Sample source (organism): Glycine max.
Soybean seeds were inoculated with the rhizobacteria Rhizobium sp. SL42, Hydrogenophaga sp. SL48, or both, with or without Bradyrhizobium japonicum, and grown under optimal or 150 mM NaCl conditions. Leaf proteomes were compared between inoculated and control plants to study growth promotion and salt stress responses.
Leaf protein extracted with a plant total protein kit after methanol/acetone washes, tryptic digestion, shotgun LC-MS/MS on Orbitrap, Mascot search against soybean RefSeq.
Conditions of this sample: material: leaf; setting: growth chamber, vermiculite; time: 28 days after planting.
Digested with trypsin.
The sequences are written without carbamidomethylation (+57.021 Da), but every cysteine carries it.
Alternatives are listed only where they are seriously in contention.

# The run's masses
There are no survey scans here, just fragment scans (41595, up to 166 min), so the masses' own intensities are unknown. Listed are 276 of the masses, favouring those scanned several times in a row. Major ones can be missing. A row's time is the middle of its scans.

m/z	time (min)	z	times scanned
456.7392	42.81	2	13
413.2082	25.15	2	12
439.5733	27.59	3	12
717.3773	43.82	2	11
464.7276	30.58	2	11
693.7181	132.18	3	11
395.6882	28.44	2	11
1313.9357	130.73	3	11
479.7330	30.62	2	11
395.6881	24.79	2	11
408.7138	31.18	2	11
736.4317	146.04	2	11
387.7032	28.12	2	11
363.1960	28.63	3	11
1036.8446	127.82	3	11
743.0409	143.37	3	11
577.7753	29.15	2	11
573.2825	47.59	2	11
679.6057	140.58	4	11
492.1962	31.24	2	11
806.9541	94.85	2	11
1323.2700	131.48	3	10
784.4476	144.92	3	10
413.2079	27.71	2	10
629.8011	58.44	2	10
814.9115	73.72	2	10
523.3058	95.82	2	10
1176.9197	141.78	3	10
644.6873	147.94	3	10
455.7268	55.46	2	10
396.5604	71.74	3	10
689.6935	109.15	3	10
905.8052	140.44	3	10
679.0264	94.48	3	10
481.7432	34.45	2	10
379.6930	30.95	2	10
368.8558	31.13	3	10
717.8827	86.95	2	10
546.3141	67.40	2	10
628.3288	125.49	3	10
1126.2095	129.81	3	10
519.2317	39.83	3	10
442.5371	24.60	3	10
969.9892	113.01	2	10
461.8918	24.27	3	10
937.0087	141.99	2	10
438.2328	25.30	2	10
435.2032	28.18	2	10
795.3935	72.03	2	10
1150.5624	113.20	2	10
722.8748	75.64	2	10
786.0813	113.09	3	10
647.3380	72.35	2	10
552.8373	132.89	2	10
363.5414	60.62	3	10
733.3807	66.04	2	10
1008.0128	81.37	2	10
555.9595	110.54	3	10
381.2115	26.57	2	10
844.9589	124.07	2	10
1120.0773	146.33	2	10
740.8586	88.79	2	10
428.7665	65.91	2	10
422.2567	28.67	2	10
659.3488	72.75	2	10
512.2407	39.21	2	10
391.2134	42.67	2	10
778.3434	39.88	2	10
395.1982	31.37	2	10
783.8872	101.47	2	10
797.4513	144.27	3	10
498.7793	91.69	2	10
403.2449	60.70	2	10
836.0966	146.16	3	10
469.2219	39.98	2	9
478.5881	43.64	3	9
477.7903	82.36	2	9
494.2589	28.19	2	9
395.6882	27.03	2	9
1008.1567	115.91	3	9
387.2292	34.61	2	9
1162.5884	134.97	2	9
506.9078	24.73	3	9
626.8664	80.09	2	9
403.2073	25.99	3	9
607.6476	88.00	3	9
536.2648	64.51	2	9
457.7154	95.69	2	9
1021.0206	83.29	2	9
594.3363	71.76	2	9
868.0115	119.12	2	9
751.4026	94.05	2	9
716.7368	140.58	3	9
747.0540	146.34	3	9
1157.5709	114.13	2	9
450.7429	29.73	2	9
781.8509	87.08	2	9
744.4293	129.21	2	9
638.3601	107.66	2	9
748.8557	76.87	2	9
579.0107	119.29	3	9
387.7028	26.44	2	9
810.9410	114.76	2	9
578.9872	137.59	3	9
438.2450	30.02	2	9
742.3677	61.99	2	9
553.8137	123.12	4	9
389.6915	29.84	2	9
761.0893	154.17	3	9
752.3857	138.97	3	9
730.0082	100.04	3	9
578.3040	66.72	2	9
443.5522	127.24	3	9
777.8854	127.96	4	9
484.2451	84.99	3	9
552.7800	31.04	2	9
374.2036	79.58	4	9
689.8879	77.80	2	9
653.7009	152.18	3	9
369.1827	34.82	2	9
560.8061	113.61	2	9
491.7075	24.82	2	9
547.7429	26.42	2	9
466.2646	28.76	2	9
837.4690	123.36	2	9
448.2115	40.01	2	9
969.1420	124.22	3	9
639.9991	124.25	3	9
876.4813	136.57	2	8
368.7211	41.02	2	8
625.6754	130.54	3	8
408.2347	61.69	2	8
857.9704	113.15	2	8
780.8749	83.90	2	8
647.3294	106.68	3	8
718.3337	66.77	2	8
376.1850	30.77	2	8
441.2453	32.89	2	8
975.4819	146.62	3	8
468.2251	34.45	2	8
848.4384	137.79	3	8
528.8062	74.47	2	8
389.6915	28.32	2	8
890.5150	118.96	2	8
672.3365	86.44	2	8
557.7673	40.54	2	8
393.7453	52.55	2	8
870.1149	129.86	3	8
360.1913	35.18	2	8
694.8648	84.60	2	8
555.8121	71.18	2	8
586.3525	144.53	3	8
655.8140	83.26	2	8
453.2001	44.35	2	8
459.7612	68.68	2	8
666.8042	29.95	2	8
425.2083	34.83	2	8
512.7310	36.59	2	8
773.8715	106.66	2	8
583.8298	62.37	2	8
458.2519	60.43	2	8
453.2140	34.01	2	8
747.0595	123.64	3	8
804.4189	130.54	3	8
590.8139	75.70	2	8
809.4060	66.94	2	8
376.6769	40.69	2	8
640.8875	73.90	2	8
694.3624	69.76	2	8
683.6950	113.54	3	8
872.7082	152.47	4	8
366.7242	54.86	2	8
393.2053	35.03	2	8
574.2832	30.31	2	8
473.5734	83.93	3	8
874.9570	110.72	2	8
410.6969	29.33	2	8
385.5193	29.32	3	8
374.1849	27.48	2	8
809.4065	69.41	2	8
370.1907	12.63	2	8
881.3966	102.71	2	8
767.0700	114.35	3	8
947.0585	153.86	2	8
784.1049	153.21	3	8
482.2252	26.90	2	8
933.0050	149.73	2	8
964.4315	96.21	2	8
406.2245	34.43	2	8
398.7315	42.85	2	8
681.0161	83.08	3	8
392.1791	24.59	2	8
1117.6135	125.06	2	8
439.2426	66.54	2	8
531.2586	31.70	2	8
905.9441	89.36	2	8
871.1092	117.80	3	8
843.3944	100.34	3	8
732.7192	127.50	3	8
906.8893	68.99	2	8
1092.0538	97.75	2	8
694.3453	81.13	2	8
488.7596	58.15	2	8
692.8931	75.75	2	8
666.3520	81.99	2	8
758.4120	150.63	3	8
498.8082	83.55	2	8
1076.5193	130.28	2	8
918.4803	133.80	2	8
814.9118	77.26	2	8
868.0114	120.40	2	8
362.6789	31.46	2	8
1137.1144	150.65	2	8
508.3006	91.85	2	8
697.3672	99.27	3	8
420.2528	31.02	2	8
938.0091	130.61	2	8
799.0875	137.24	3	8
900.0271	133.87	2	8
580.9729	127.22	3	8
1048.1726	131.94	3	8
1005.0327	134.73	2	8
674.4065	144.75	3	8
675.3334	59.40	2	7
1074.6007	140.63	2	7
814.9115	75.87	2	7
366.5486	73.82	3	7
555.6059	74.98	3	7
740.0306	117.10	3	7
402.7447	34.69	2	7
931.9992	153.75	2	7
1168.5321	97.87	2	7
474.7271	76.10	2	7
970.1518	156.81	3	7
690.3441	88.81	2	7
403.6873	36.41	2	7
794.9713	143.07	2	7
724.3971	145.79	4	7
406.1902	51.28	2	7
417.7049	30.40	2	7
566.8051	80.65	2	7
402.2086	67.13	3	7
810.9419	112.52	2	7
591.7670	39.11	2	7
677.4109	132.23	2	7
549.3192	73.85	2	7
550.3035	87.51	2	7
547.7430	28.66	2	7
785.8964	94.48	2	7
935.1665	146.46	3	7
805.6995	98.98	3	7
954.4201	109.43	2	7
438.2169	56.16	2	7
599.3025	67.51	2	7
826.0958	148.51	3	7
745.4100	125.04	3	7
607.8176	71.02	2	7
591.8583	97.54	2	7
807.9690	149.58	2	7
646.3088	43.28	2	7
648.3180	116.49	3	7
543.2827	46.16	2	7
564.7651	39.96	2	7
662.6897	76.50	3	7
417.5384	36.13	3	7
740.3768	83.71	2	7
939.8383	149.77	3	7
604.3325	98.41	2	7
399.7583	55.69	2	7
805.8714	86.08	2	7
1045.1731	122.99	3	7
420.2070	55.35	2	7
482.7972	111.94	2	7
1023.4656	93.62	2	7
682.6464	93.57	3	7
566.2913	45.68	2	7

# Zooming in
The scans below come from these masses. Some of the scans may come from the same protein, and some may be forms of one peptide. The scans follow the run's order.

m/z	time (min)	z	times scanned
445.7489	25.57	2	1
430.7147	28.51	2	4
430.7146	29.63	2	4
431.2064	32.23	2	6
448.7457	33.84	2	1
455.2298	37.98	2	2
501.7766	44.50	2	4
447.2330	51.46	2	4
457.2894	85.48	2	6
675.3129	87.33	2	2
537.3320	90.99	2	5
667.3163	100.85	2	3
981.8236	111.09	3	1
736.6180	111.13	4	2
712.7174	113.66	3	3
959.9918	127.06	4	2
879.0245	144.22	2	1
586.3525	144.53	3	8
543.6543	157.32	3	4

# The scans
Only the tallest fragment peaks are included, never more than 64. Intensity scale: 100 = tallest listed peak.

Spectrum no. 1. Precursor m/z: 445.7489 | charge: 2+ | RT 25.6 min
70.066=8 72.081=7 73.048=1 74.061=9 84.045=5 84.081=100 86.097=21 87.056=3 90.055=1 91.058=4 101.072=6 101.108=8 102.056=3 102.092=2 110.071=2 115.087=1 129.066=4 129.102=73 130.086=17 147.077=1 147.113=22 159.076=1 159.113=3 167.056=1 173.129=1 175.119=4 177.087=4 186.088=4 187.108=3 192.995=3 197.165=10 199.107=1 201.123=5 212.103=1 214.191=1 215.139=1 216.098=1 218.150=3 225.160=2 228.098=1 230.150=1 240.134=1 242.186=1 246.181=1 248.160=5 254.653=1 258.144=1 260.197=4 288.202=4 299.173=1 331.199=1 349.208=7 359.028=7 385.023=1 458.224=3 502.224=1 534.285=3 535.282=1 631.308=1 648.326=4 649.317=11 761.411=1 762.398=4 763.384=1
Sequence: KINATDTK
Match probability: 90%
Alternatives: KINADTTK [5%]
Fragment matches for the first candidate: 147.113 -> y1, 248.160 -> y2, 649.317 -> y6, 762.398 -> y7, 242.186 -> b2, 129.102 -> y1-18, 130.086 -> y1-17, 230.150 -> y2-18, 631.308 -> y6-18, 225.160 -> b2-17, 101.108 -> a1, 214.191 -> a2, 299.173 -> internal INA, 74.061 -> imm T, 84.081 -> imm K-17, 86.097 -> imm L/I, 87.056 -> imm N

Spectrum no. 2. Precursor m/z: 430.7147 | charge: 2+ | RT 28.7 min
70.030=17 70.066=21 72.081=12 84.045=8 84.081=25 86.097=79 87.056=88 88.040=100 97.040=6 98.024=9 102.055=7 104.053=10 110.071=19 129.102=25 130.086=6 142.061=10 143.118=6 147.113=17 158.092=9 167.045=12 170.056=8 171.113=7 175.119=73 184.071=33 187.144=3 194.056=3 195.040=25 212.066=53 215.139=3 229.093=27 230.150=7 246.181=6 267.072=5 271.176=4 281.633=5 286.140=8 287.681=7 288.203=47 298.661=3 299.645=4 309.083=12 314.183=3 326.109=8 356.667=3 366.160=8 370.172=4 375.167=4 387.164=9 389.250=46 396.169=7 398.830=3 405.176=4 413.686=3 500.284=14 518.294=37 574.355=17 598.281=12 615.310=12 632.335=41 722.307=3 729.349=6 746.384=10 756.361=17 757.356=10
Sequence: NNNETLR
Match probability: 99%
Fragment matches: 175.119 -> y1, 288.203 -> y2, 389.250 -> y3, 518.294 -> y4, 632.335 -> y5, 746.384 -> y6, 229.093 -> b2, 158.092 -> y1-17, 271.176 -> y2-17, 500.284 -> y4-18, 615.310 -> y5-17, 729.349 -> y6-17, 212.066 -> b2-17, 326.109 -> b3-17, 87.056 -> a1, 187.144 -> internal TL-28, 215.139 -> internal TL, 84.045 -> imm E-18, 86.097 -> imm L/I, 102.055 -> imm E

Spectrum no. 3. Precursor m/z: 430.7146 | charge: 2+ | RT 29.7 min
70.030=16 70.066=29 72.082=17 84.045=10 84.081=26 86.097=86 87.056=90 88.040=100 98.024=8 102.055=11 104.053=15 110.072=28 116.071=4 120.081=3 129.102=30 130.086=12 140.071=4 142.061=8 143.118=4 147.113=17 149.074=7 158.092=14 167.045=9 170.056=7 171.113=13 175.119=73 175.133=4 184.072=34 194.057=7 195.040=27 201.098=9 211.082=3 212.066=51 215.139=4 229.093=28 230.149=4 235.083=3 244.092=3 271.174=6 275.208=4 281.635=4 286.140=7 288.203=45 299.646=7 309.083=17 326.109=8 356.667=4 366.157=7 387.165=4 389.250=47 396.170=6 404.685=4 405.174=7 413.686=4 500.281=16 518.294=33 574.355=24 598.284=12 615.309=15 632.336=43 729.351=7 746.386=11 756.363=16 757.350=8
Same precursor as scan 2. Recurring here: that scan's b2, y1, y2, y3, y4, y5 and y6.
Sequence: NNNETLR
Match probability: 99%
Fragment matches: 175.119 -> y1, 288.203 -> y2, 389.250 -> y3, 518.294 -> y4, 632.336 -> y5, 746.386 -> y6, 229.093 -> b2, 158.092 -> y1-17, 271.174 -> y2-17, 500.281 -> y4-18, 615.309 -> y5-17, 729.351 -> y6-17, 211.082 -> b2-18, 212.066 -> b2-17, 326.109 -> b3-17, 87.056 -> a1, 201.098 -> a2, 215.139 -> internal TL, 244.092 -> internal NE, 84.045 -> imm E-18, 86.097 -> imm L/I, 102.055 -> imm E

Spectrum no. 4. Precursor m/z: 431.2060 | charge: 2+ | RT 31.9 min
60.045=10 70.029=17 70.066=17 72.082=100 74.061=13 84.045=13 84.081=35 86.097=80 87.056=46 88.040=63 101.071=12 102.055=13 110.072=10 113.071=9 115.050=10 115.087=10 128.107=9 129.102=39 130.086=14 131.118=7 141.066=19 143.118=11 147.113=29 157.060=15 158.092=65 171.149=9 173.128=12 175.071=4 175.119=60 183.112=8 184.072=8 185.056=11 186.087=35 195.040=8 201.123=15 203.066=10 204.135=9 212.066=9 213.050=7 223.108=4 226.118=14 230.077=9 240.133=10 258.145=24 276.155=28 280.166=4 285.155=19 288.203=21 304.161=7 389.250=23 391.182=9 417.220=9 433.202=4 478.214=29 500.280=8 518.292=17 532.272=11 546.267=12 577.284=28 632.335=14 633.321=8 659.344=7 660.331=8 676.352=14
Sequence: NNDETLR
Match probability: 98%
Fragment matches: 175.119 -> y1, 288.203 -> y2, 389.250 -> y3, 518.292 -> y4, 633.321 -> y5, 158.092 -> y1-17, 500.280 -> y4-18, 212.066 -> b2-17, 87.056 -> a1, 74.061 -> imm T, 84.045 -> imm E-18, 86.097 -> imm L/I, 88.040 -> imm D, 102.055 -> imm E
Likely also present: NAVVSDEK/2 at m/z 431.22, with 147.113 -> y1, 186.087 -> b2, 276.155 -> y2, 285.155 -> b3, 391.182 -> y3, 478.214 -> y4, 577.284 -> y5, 676.352 -> y6

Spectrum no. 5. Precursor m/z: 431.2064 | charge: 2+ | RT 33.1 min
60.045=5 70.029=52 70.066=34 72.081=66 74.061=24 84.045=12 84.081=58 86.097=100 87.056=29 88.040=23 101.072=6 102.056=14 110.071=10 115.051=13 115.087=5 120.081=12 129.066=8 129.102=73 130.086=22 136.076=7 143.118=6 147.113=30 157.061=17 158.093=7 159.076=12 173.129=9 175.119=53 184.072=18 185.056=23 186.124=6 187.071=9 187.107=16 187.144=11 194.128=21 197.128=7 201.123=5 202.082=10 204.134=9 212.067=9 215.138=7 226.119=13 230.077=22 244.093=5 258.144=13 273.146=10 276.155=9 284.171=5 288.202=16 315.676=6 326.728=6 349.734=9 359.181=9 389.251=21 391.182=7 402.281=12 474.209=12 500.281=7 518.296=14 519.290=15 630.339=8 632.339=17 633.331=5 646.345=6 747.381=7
Same precursor as scan 4. Recurring here: scan 4's y1, y2, y3, y4 and y5.
Sequence: NNDETLR
Match probability: 98%
Fragment matches: 175.119 -> y1, 288.202 -> y2, 389.251 -> y3, 518.296 -> y4, 633.331 -> y5, 158.093 -> y1-17, 500.281 -> y4-18, 212.067 -> b2-17, 87.056 -> a1, 74.061 -> imm T, 84.045 -> imm E-18, 86.097 -> imm L/I, 88.040 -> imm D, 102.056 -> imm E

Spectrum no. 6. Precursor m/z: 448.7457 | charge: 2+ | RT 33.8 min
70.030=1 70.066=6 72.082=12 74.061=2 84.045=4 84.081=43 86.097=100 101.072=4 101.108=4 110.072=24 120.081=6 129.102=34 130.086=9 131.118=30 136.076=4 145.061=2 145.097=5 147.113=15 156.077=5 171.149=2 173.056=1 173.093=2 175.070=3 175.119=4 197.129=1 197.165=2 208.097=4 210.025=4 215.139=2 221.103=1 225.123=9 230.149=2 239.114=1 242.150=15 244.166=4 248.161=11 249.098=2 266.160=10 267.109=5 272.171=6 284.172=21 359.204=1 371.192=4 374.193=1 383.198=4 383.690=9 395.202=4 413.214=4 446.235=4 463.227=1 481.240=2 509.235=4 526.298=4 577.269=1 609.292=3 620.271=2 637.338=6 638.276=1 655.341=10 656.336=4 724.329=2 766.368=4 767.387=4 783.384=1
Sequence: LQEIEHK
Match probability: 99%
Fragment matches: 147.113 -> y1, 284.172 -> y2, 413.214 -> y3, 526.298 -> y4, 655.341 -> y5, 242.150 -> b2, 371.192 -> b3, 129.102 -> y1-18, 130.086 -> y1-17, 266.160 -> y2-18, 395.202 -> y3-18, 766.368 -> y6-17, 383.198 -> y6-18^2, 383.690 -> y6-17^2, 225.123 -> b2-17, 239.114 -> internal EH-28, 249.098 -> internal EH-18, 267.109 -> internal EH, 509.235 -> internal EIEH, 84.045 -> imm E-18, 84.081 -> imm K-17, 86.097 -> imm L/I, 101.072 -> imm Q, 101.108 -> imm K, 110.072 -> imm H

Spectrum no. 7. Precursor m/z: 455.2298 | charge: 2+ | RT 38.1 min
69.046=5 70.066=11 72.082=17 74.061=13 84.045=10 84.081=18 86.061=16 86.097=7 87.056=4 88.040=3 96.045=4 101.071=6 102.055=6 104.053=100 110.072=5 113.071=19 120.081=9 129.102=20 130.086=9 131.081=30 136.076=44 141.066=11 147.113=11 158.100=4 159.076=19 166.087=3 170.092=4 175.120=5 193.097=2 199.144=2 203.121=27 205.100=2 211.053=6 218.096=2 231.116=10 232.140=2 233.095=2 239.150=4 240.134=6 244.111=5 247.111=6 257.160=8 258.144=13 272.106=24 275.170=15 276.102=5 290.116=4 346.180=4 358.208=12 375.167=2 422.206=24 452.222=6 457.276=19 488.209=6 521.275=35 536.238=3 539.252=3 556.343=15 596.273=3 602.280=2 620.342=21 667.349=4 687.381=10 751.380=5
Sequence: GTMVVM(ox)QK
Match probability: 99%
Fragment matches: 147.113 -> y1, 275.170 -> y2, 422.206 -> y3, 521.275 -> y4, 620.342 -> y5, 751.380 -> y6, 159.076 -> b2, 290.116 -> b3, 129.102 -> y1-18, 130.086 -> y1-17, 257.160 -> y2-18, 258.144 -> y2-17, 358.208 -> y3-64, 457.276 -> y4-64, 556.343 -> y5-64, 687.381 -> y6-64, 141.066 -> b2-18, 272.106 -> b3-18, 131.081 -> a2, 199.144 -> internal VV, 203.121 -> internal MV-28, 205.100 -> internal TM-28, 231.116 -> internal MV, 233.095 -> internal TM, 247.111 -> internal VM(ox), 276.102 -> internal M(ox)Q, 346.180 -> internal VVM(ox), 375.167 -> internal VM(ox)Q, 72.082 -> imm V, 74.061 -> imm T, 84.045 -> imm Q-17, 84.081 -> imm K-17, 101.071 -> imm Q, 104.053 -> imm M

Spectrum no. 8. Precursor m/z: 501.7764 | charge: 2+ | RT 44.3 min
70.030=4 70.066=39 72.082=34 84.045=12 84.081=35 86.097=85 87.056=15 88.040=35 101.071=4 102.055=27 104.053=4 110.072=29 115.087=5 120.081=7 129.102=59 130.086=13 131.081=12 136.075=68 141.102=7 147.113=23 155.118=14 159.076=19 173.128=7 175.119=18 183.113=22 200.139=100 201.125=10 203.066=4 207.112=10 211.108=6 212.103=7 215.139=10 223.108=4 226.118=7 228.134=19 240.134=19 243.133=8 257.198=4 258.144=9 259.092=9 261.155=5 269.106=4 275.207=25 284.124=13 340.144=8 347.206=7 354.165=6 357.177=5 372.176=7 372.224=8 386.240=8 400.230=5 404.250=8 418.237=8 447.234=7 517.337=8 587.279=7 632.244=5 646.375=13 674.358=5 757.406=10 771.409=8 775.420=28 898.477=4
Sequence: NLEEIEKK
Match probability: 99%
Fragment matches: 147.113 -> y1, 275.207 -> y2, 404.250 -> y3, 517.337 -> y4, 646.375 -> y5, 775.420 -> y6, 228.134 -> b2, 357.177 -> b3, 129.102 -> y1-18, 130.086 -> y1-17, 257.198 -> y2-18, 386.240 -> y3-18, 757.406 -> y6-18, 211.108 -> b2-17, 87.056 -> a1, 200.139 -> a2, 354.165 -> internal LEE-18, 372.176 -> internal LEE, 84.045 -> imm E-18, 84.081 -> imm K-17, 86.097 -> imm L/I, 102.055 -> imm E

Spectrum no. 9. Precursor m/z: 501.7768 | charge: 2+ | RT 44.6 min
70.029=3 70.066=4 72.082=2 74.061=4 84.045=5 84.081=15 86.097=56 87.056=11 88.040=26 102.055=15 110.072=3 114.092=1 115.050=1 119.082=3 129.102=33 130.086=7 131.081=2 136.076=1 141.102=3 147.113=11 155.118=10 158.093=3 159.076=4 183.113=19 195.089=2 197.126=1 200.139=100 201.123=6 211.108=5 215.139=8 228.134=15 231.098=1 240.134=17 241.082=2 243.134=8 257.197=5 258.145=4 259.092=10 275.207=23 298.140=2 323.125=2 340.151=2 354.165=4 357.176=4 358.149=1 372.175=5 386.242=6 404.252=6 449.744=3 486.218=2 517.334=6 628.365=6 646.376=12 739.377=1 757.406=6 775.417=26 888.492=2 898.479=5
The same precursor as scan 8 and at about the same time. Recurring here: scan 8's b2, b3, y1, y2, y3, y4, y5 and y6.
Sequence: NLEEIEKK
Match probability: 99%
Fragment matches: 147.113 -> y1, 275.207 -> y2, 404.252 -> y3, 517.334 -> y4, 646.376 -> y5, 775.417 -> y6, 228.134 -> b2, 357.176 -> b3, 486.218 -> b4, 129.102 -> y1-18, 130.086 -> y1-17, 257.197 -> y2-18, 386.242 -> y3-18, 628.365 -> y5-18, 757.406 -> y6-18, 211.108 -> b2-17, 340.151 -> b3-17, 87.056 -> a1, 200.139 -> a2, 215.139 -> internal LE-28, 231.098 -> internal EE-28, 240.134 -> internal EK-18, 241.082 -> internal EE-18, 243.134 -> internal LE, 258.145 -> internal EK, 259.092 -> internal EE, 354.165 -> internal LEE-18, 372.175 -> internal LEE, 84.045 -> imm E-18, 84.081 -> imm K-17, 86.097 -> imm L/I, 102.055 -> imm E

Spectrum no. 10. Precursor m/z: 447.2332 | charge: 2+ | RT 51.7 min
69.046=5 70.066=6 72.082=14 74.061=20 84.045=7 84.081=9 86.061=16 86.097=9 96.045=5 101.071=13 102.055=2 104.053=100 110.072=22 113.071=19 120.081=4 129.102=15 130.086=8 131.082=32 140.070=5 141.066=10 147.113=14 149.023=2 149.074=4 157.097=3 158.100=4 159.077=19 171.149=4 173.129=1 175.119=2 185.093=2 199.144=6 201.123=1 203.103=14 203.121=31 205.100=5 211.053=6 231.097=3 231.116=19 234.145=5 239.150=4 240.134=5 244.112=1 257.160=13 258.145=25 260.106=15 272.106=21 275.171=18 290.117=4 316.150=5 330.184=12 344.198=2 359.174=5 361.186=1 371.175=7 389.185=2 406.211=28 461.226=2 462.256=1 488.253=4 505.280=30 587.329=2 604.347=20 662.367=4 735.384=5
Relative to scan 7, the neutral mass is about 15.99 Da lighter. Recurring here: scan 7's b2, b3, y1 and y2. Shifted by that mass: that scan's y3 to 406.211, y4 to 505.280, y5 to 604.347, y6 to 735.384.
Sequence: GTMVVMQK
Match probability: 99%
Fragment matches: 147.113 -> y1, 275.171 -> y2, 406.211 -> y3, 505.280 -> y4, 604.347 -> y5, 735.384 -> y6, 159.077 -> b2, 290.117 -> b3, 389.185 -> b4, 488.253 -> b5, 129.102 -> y1-18, 130.086 -> y1-17, 257.160 -> y2-18, 258.145 -> y2-17, 141.066 -> b2-18, 272.106 -> b3-18, 371.175 -> b4-18, 131.082 -> a2, 171.149 -> internal VV-28, 199.144 -> internal VV, 203.121 -> internal MV-28, 231.116 -> internal MV, 260.106 -> internal MQ, 330.184 -> internal MVV, 359.174 -> internal VMQ, 461.226 -> internal MVVM, 72.082 -> imm V, 74.061 -> imm T, 84.045 -> imm Q-17, 84.081 -> imm K-17, 101.071 -> imm Q, 104.053 -> imm M

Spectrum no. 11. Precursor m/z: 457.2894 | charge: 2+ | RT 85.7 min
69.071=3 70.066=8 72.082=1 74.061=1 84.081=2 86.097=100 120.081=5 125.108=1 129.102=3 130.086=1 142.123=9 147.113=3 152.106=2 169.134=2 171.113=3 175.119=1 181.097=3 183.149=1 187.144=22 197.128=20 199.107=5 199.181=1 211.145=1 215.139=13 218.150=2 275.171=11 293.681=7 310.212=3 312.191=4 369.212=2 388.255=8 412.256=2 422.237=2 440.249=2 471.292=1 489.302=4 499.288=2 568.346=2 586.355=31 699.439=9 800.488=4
Sequence: ITLPTIGAK
Match probability: 99%
Fragment matches: 147.113 -> y1, 218.150 -> y2, 275.171 -> y3, 388.255 -> y4, 489.302 -> y5, 586.355 -> y6, 293.681 -> y6^2, 699.439 -> y7, 800.488 -> y8, 215.139 -> b2, 129.102 -> y1-18, 130.086 -> y1-17, 471.292 -> y5-18, 568.346 -> y6-18, 197.128 -> b2-18, 310.212 -> b3-18, 187.144 -> a2, 171.113 -> internal IG, 181.097 -> internal PT-18, 183.149 -> internal LP-28, 199.107 -> internal PT, 211.145 -> internal LP, 312.191 -> internal TLP, 369.212 -> internal PTIG, 440.249 -> internal PTIGA, 70.066 -> imm P, 74.061 -> imm T, 84.081 -> imm K-17, 86.097 -> imm L/I

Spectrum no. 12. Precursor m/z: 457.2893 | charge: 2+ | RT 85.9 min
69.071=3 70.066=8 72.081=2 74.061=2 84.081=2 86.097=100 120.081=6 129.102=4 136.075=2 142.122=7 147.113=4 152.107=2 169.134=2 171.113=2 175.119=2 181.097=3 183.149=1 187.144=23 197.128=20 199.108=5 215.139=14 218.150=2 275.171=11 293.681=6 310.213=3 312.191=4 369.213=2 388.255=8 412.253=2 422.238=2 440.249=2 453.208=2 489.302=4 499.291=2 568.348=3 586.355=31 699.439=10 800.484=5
The same precursor as scan 11 and at about the same time. The peaks in common include that scan's y2, y3, y4, y5, y6, y6^2, y7 and y8.
Sequence: ITLPTIGAK
Match probability: 99%
Fragment matches: 147.113 -> y1, 218.150 -> y2, 275.171 -> y3, 388.255 -> y4, 489.302 -> y5, 586.355 -> y6, 293.681 -> y6^2, 699.439 -> y7, 800.484 -> y8, 215.139 -> b2, 129.102 -> y1-18, 568.348 -> y6-18, 197.128 -> b2-18, 310.213 -> b3-18, 187.144 -> a2, 171.113 -> internal IG, 181.097 -> internal PT-18, 199.108 -> internal PT, 312.191 -> internal TLP, 369.213 -> internal PTIG, 440.249 -> internal PTIGA, 70.066 -> imm P, 74.061 -> imm T, 84.081 -> imm K-17, 86.097 -> imm L/I

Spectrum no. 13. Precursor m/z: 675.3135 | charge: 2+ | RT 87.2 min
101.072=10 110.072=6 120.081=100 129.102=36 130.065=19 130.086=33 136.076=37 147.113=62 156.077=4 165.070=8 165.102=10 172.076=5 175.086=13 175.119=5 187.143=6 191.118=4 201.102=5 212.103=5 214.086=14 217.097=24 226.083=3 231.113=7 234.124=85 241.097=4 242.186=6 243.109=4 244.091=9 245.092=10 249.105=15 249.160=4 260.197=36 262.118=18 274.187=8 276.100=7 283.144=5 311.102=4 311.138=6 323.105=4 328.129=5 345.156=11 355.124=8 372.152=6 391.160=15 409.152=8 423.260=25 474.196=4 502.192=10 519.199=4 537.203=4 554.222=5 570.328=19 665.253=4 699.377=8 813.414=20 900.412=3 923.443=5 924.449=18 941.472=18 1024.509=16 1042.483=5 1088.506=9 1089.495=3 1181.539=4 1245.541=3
Sequence: NFM(ox)QNEFYLK
Match probability: 99%
Fragment matches: 147.113 -> y1, 260.197 -> y2, 423.260 -> y3, 570.328 -> y4, 699.377 -> y5, 813.414 -> y6, 941.472 -> y7, 1088.506 -> y8, 262.118 -> b2, 409.152 -> b3, 129.102 -> y1-18, 130.086 -> y1-17, 242.186 -> y2-18, 924.449 -> y7-17, 1024.509 -> y8-64, 245.092 -> b2-17, 345.156 -> b3-64, 519.199 -> b4-18, 234.124 -> a2, 226.083 -> internal NE-18, 243.109 -> internal QN, 244.091 -> internal NE, 276.100 -> internal M(ox)Q, 283.144 -> internal FY-28, 311.138 -> internal FY, 372.152 -> internal QNE, 391.160 -> internal NEF, 554.222 -> internal NEFY, 101.072 -> imm Q, 120.081 -> imm F, 136.076 -> imm Y

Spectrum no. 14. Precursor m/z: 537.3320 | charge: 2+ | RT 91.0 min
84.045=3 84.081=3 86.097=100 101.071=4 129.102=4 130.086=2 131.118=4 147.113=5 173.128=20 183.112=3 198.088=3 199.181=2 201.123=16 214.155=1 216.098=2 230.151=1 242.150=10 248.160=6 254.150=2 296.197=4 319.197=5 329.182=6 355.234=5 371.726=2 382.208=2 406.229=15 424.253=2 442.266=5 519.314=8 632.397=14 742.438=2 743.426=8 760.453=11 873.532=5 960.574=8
Sequence: ISIQLISATK
Match probability: 99%
Fragment matches: 147.113 -> y1, 248.160 -> y2, 319.197 -> y3, 406.229 -> y4, 519.314 -> y5, 632.397 -> y6, 760.453 -> y7, 873.532 -> y8, 960.574 -> y9, 201.123 -> b2, 442.266 -> b4, 129.102 -> y1-18, 130.086 -> y1-17, 230.151 -> y2-18, 742.438 -> y7-18, 743.426 -> y7-17, 371.726 -> y7-18^2, 183.112 -> b2-18, 296.197 -> b3-18, 424.253 -> b4-18, 173.128 -> a2, 214.155 -> internal IQ-28, 242.150 -> internal IQ, 329.182 -> internal SIQ, 355.234 -> internal IQL, 84.045 -> imm Q-17, 84.081 -> imm K-17, 86.097 -> imm L/I, 101.071 -> imm Q

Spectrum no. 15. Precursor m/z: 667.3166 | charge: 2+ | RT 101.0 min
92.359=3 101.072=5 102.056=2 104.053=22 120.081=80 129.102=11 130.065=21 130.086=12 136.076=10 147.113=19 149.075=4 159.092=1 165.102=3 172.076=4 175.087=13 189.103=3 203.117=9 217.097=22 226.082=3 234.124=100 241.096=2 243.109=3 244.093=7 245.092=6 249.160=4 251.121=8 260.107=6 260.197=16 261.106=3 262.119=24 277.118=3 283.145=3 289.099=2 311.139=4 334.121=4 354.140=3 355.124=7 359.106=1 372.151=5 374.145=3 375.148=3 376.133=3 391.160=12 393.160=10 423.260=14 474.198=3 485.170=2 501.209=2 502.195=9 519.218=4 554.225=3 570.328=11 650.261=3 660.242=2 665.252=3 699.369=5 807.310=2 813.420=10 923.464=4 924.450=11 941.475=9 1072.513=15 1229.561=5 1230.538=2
Relative to scan 13, this peptide measures about 15.99 Da lighter. The peaks in common include scan 13's b2, y1, y2, y3, y4, y5, y6 and y7. Moved by the same mass: that scan's b3 to 393.160, y8 to 1072.513.
Sequence: NFMQNEFYLK
Match probability: 99%
Fragment matches: 147.113 -> y1, 260.197 -> y2, 423.260 -> y3, 570.328 -> y4, 699.369 -> y5, 813.420 -> y6, 941.475 -> y7, 1072.513 -> y8, 262.119 -> b2, 393.160 -> b3, 129.102 -> y1-18, 130.086 -> y1-17, 923.464 -> y7-18, 924.450 -> y7-17, 245.092 -> b2-17, 375.148 -> b3-18, 376.133 -> b3-17, 234.124 -> a2, 226.082 -> internal NE-18, 243.109 -> internal QN, 244.093 -> internal NE, 260.107 -> internal MQ, 277.118 -> internal EF, 283.145 -> internal FY-28, 311.139 -> internal FY, 354.140 -> internal QNE-18, 372.151 -> internal QNE, 391.160 -> internal NEF, 519.218 -> internal QNEF, 554.225 -> internal NEFY, 101.072 -> imm Q, 102.056 -> imm E, 104.053 -> imm M, 120.081 -> imm F, 136.076 -> imm Y

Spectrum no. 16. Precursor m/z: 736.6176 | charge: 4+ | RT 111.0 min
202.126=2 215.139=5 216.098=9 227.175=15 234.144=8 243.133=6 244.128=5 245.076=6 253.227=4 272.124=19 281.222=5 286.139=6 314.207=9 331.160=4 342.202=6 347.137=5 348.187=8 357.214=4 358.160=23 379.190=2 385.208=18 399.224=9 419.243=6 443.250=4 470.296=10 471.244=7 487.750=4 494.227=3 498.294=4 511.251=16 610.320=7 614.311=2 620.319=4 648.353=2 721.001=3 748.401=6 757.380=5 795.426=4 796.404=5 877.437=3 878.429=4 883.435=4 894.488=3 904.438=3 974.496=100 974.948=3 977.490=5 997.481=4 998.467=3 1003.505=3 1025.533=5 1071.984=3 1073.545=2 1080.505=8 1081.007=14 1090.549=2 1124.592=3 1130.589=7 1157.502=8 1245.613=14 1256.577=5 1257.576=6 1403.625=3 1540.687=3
Sequence: SLILEDIPNHGTIHFVCNSWVYNSK
Match probability: 99%
Fragment matches: 234.144 -> y2, 348.187 -> y3, 511.251 -> y4, 610.320 -> y5, 796.404 -> y6, 883.435 -> y7, 997.481 -> y8, 1157.502 -> y9, 1256.577 -> y10, 1403.625 -> y11, 1540.687 -> y12, 974.948 -> y16^2, 1080.505 -> y18^2, 877.437 -> y22^3, 314.207 -> b3, 331.160 -> y3-17, 494.227 -> y4-17, 1071.984 -> y18-17^2, 358.160 -> internal LED, 471.244 -> internal ILED, 620.319 -> internal PNHGTI, 1081.007 -> y18^2+i, 1257.576 -> y10+i
Likely also present: LIDGVPETLDMLR/2 at m/z 736.40, with 227.175 -> b2, 342.202 -> b3, 399.224 -> b4, 419.243 -> y3, 498.294 -> b5, 748.401 -> y6, 974.496 -> y8, 1130.589 -> y10, 1245.613 -> y11

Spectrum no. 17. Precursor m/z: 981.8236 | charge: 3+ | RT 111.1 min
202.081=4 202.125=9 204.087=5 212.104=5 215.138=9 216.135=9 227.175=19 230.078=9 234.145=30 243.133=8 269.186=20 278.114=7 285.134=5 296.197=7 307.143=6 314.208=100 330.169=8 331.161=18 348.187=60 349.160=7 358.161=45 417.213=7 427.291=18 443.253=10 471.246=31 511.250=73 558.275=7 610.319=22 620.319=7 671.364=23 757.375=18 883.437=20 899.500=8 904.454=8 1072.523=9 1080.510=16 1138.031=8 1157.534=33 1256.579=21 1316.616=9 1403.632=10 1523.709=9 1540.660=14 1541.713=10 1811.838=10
Same neutral mass as scan 16, at another charge and at about the same time. The peaks in common include scan 16's y2, y3, y4, y5, y7, y10, y11 and y18^2.
Sequence: SLILEDIPNHGTIHFVCNSWVYNSK
Match probability: 99%
Fragment matches: 234.145 -> y2, 348.187 -> y3, 511.250 -> y4, 610.319 -> y5, 883.437 -> y7, 1256.579 -> y10, 1403.632 -> y11, 1811.838 -> y15, 1080.510 -> y18^2, 314.208 -> b3, 427.291 -> b4, 671.364 -> b6, 216.135 -> y2-18, 331.161 -> y3-17, 296.197 -> b3-18, 202.081 -> internal NS, 212.104 -> internal PN, 215.138 -> internal TI, 227.175 -> internal LI, 243.133 -> internal LE, 278.114 -> internal YN, 285.134 -> internal HF, 349.160 -> internal PNH, 358.161 -> internal LED, 471.246 -> internal ILED, 620.319 -> internal PNHGTI

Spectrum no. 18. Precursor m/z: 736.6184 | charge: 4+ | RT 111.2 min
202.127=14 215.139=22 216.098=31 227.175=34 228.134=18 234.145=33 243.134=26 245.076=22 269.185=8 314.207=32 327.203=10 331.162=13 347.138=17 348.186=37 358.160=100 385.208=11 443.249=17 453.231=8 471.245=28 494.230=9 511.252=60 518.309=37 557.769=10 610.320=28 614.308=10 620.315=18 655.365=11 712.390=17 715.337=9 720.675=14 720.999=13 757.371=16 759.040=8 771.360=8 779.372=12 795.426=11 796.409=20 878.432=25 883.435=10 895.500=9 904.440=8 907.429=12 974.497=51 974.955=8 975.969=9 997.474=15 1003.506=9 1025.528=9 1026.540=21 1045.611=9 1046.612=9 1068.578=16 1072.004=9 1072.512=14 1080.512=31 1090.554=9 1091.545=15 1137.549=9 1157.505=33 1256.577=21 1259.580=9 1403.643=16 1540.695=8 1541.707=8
Same precursor as scan 16 and at about the same time. Shared peaks include that scan's y7, y8, y9, y10, y11, y12, y16^2 and y18^2.
Sequence: SLILEDIPNHGTIHFVCNSWVYNSK
Match probability: 99%
Fragment matches: 234.145 -> y2, 348.186 -> y3, 511.252 -> y4, 610.320 -> y5, 796.409 -> y6, 883.435 -> y7, 997.474 -> y8, 1157.505 -> y9, 1256.577 -> y10, 1403.643 -> y11, 1540.695 -> y12, 974.955 -> y16^2, 1080.512 -> y18^2, 720.675 -> y18^3, 314.207 -> b3, 331.162 -> y3-17, 494.230 -> y4-17, 779.372 -> y6-17, 1072.004 -> y18-17^2, 358.160 -> internal LED, 471.245 -> internal ILED, 620.315 -> internal PNHGTI, 1072.512 -> y18-17^2+i, 1541.707 -> y12+i

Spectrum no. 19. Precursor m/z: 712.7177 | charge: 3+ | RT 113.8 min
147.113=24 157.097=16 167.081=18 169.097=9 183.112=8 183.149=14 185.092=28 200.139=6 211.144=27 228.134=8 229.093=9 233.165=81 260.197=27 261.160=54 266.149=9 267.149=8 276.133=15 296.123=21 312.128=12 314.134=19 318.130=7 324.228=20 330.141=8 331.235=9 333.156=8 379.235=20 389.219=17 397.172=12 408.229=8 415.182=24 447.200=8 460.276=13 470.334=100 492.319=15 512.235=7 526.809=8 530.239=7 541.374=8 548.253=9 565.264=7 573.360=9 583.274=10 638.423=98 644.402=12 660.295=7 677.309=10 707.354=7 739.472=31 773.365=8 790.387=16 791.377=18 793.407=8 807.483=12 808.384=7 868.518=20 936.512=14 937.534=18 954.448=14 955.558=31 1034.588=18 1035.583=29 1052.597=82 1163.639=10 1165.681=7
Sequence: IFFANNTYLPSETPAPLLK
Match probability: 99%
Fragment matches: 147.113 -> y1, 260.197 -> y2, 470.334 -> y4, 541.374 -> y5, 638.423 -> y6, 739.472 -> y7, 868.518 -> y8, 955.558 -> y9, 1052.597 -> y10, 526.809 -> y10^2, 1165.681 -> y11, 261.160 -> b2, 408.229 -> b3, 707.354 -> b6, 937.534 -> y9-18, 1034.588 -> y10-18, 1035.583 -> y10-17, 790.387 -> b7-18, 791.377 -> b7-17, 954.448 -> b8-17, 233.165 -> a2, 157.097 -> internal PS-28, 167.081 -> internal PS-18, 169.097 -> internal PA, 183.149 -> internal LP-28, 185.092 -> internal PS, 211.144 -> internal LP, 229.093 -> internal NN, 266.149 -> internal PAP, 296.123 -> internal PSE-18, 312.128 -> internal NNT-18, 314.134 -> internal PSE, 318.130 -> internal SET, 324.228 -> internal PLL, 330.141 -> internal NNT, 333.156 -> internal FAN, 379.235 -> internal PAPL, 415.182 -> internal PSET, 447.200 -> internal FANN, 492.319 -> internal PAPLL, 512.235 -> internal PSETP, 583.274 -> internal PSETPA

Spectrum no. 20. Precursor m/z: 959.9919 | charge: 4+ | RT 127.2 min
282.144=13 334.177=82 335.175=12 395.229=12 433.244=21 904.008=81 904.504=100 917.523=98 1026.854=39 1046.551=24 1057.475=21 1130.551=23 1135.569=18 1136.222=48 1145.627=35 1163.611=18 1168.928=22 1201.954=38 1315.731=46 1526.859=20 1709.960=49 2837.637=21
Sequence: AYVVVNDACYHQIISHWLNTHAVVEPFVIATNR
Match probability: 60%
Fragment matches: 917.523 -> y8, 1046.551 -> y9, 1145.627 -> y10, 1315.731 -> y12, 1135.569 -> y29^3, 334.177 -> b3, 433.244 -> b4

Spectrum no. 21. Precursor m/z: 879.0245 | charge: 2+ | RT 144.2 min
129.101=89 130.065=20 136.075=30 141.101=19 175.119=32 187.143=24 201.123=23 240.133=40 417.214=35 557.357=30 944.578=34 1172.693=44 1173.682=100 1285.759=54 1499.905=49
Sequence: KETLIDLTIIEILSR
Match probability: 90%
Fragment matches: 175.119 -> y1, 944.578 -> y8, 1172.693 -> y10, 1285.759 -> y11, 1499.905 -> y13, 240.133 -> b2-18, 201.123 -> internal LS

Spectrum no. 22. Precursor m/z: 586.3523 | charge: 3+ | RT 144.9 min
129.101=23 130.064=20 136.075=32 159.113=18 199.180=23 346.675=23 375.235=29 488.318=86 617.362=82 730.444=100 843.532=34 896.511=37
Sequence: KETLIDLTIIEILSR
Match probability: 90%
Fragment matches: 375.235 -> y3, 488.318 -> y4, 617.362 -> y5, 730.444 -> y6, 843.532 -> y7, 896.511 -> b8-18

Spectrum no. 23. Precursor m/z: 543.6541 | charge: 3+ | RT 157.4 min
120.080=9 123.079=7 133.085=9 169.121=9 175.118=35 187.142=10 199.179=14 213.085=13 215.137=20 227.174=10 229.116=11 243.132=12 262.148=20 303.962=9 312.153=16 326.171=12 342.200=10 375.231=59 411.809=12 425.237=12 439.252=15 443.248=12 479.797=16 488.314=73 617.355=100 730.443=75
Against scan 22, this peptide measures about 128.09 Da lighter. Recurring here: that scan's y3, y4, y5 and y6.
Sequence: ETLIDLTIIEILSR
Match probability: 90%
Fragment matches: 175.118 -> y1, 262.148 -> y2, 375.231 -> y3, 488.314 -> y4, 617.355 -> y5, 730.443 -> y6, 213.085 -> b2-18, 326.171 -> b3-18, 439.252 -> b4-18, 187.142 -> internal TL-28, 199.179 -> internal LI-28, 215.137 -> internal TL, 227.174 -> internal LI, 229.116 -> internal ID, 243.132 -> internal IE, 342.200 -> internal LID, 443.248 -> internal TLID

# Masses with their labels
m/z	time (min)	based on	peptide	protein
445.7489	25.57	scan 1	KINATDTK	a variant or close relative of LOX1.5
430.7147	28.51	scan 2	NNNETLR	a variant or close relative of LOX1.5
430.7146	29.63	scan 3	NNNETLR	a variant or close relative of LOX1.5
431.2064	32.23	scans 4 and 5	NNDETLR	a variant or close relative of LOX1.5
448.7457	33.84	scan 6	LQEIEHK	a variant or close relative of LOX1.5
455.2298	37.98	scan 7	GTMVVM(ox)QK	LOX1.5
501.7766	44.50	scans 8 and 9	NLEEIEKK	a variant or close relative of LOX1.5
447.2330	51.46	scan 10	GTMVVMQK	LOX1.5
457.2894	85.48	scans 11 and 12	ITLPTIGAK	a variant or close relative of LOX1.5
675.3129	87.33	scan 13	NFM(ox)QNEFYLK	LOX1.5
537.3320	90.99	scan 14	ISIQLISATK	LOX1.5
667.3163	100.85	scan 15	NFMQNEFYLK	LOX1.5
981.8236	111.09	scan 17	SLILEDIPNHGTIHFVCNSWVYNSK	LOX1.5
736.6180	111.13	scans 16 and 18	SLILEDIPNHGTIHFVCNSWVYNSK	LOX1.5
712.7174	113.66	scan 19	IFFANNTYLPSETPAPLLK	LOX1.5
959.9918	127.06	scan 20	AYVVVNDACYHQIISHWLNTHAVVEPFVIATNR (uncertain)	a variant or close relative of LOX1.5, if the peptide is right
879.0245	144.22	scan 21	KETLIDLTIIEILSR	a variant or close relative of LOX1.5
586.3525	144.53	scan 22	KETLIDLTIIEILSR	a variant or close relative of LOX1.5
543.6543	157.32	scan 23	ETLIDLTIIEILSR	a variant or close relative of LOX1.5

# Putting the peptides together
- Scans 1, 2, 3, 4, 5, 6, 7, 8, 9, 10, 11, 12, 13, 14, 15, 16, 17, 18, 19, 21, 22 and 23: 13 peptides of Linoleate 9S-lipoxygenase-4 (LOX1.5, P38417) or of its close relatives. Scan 20 may belong here too.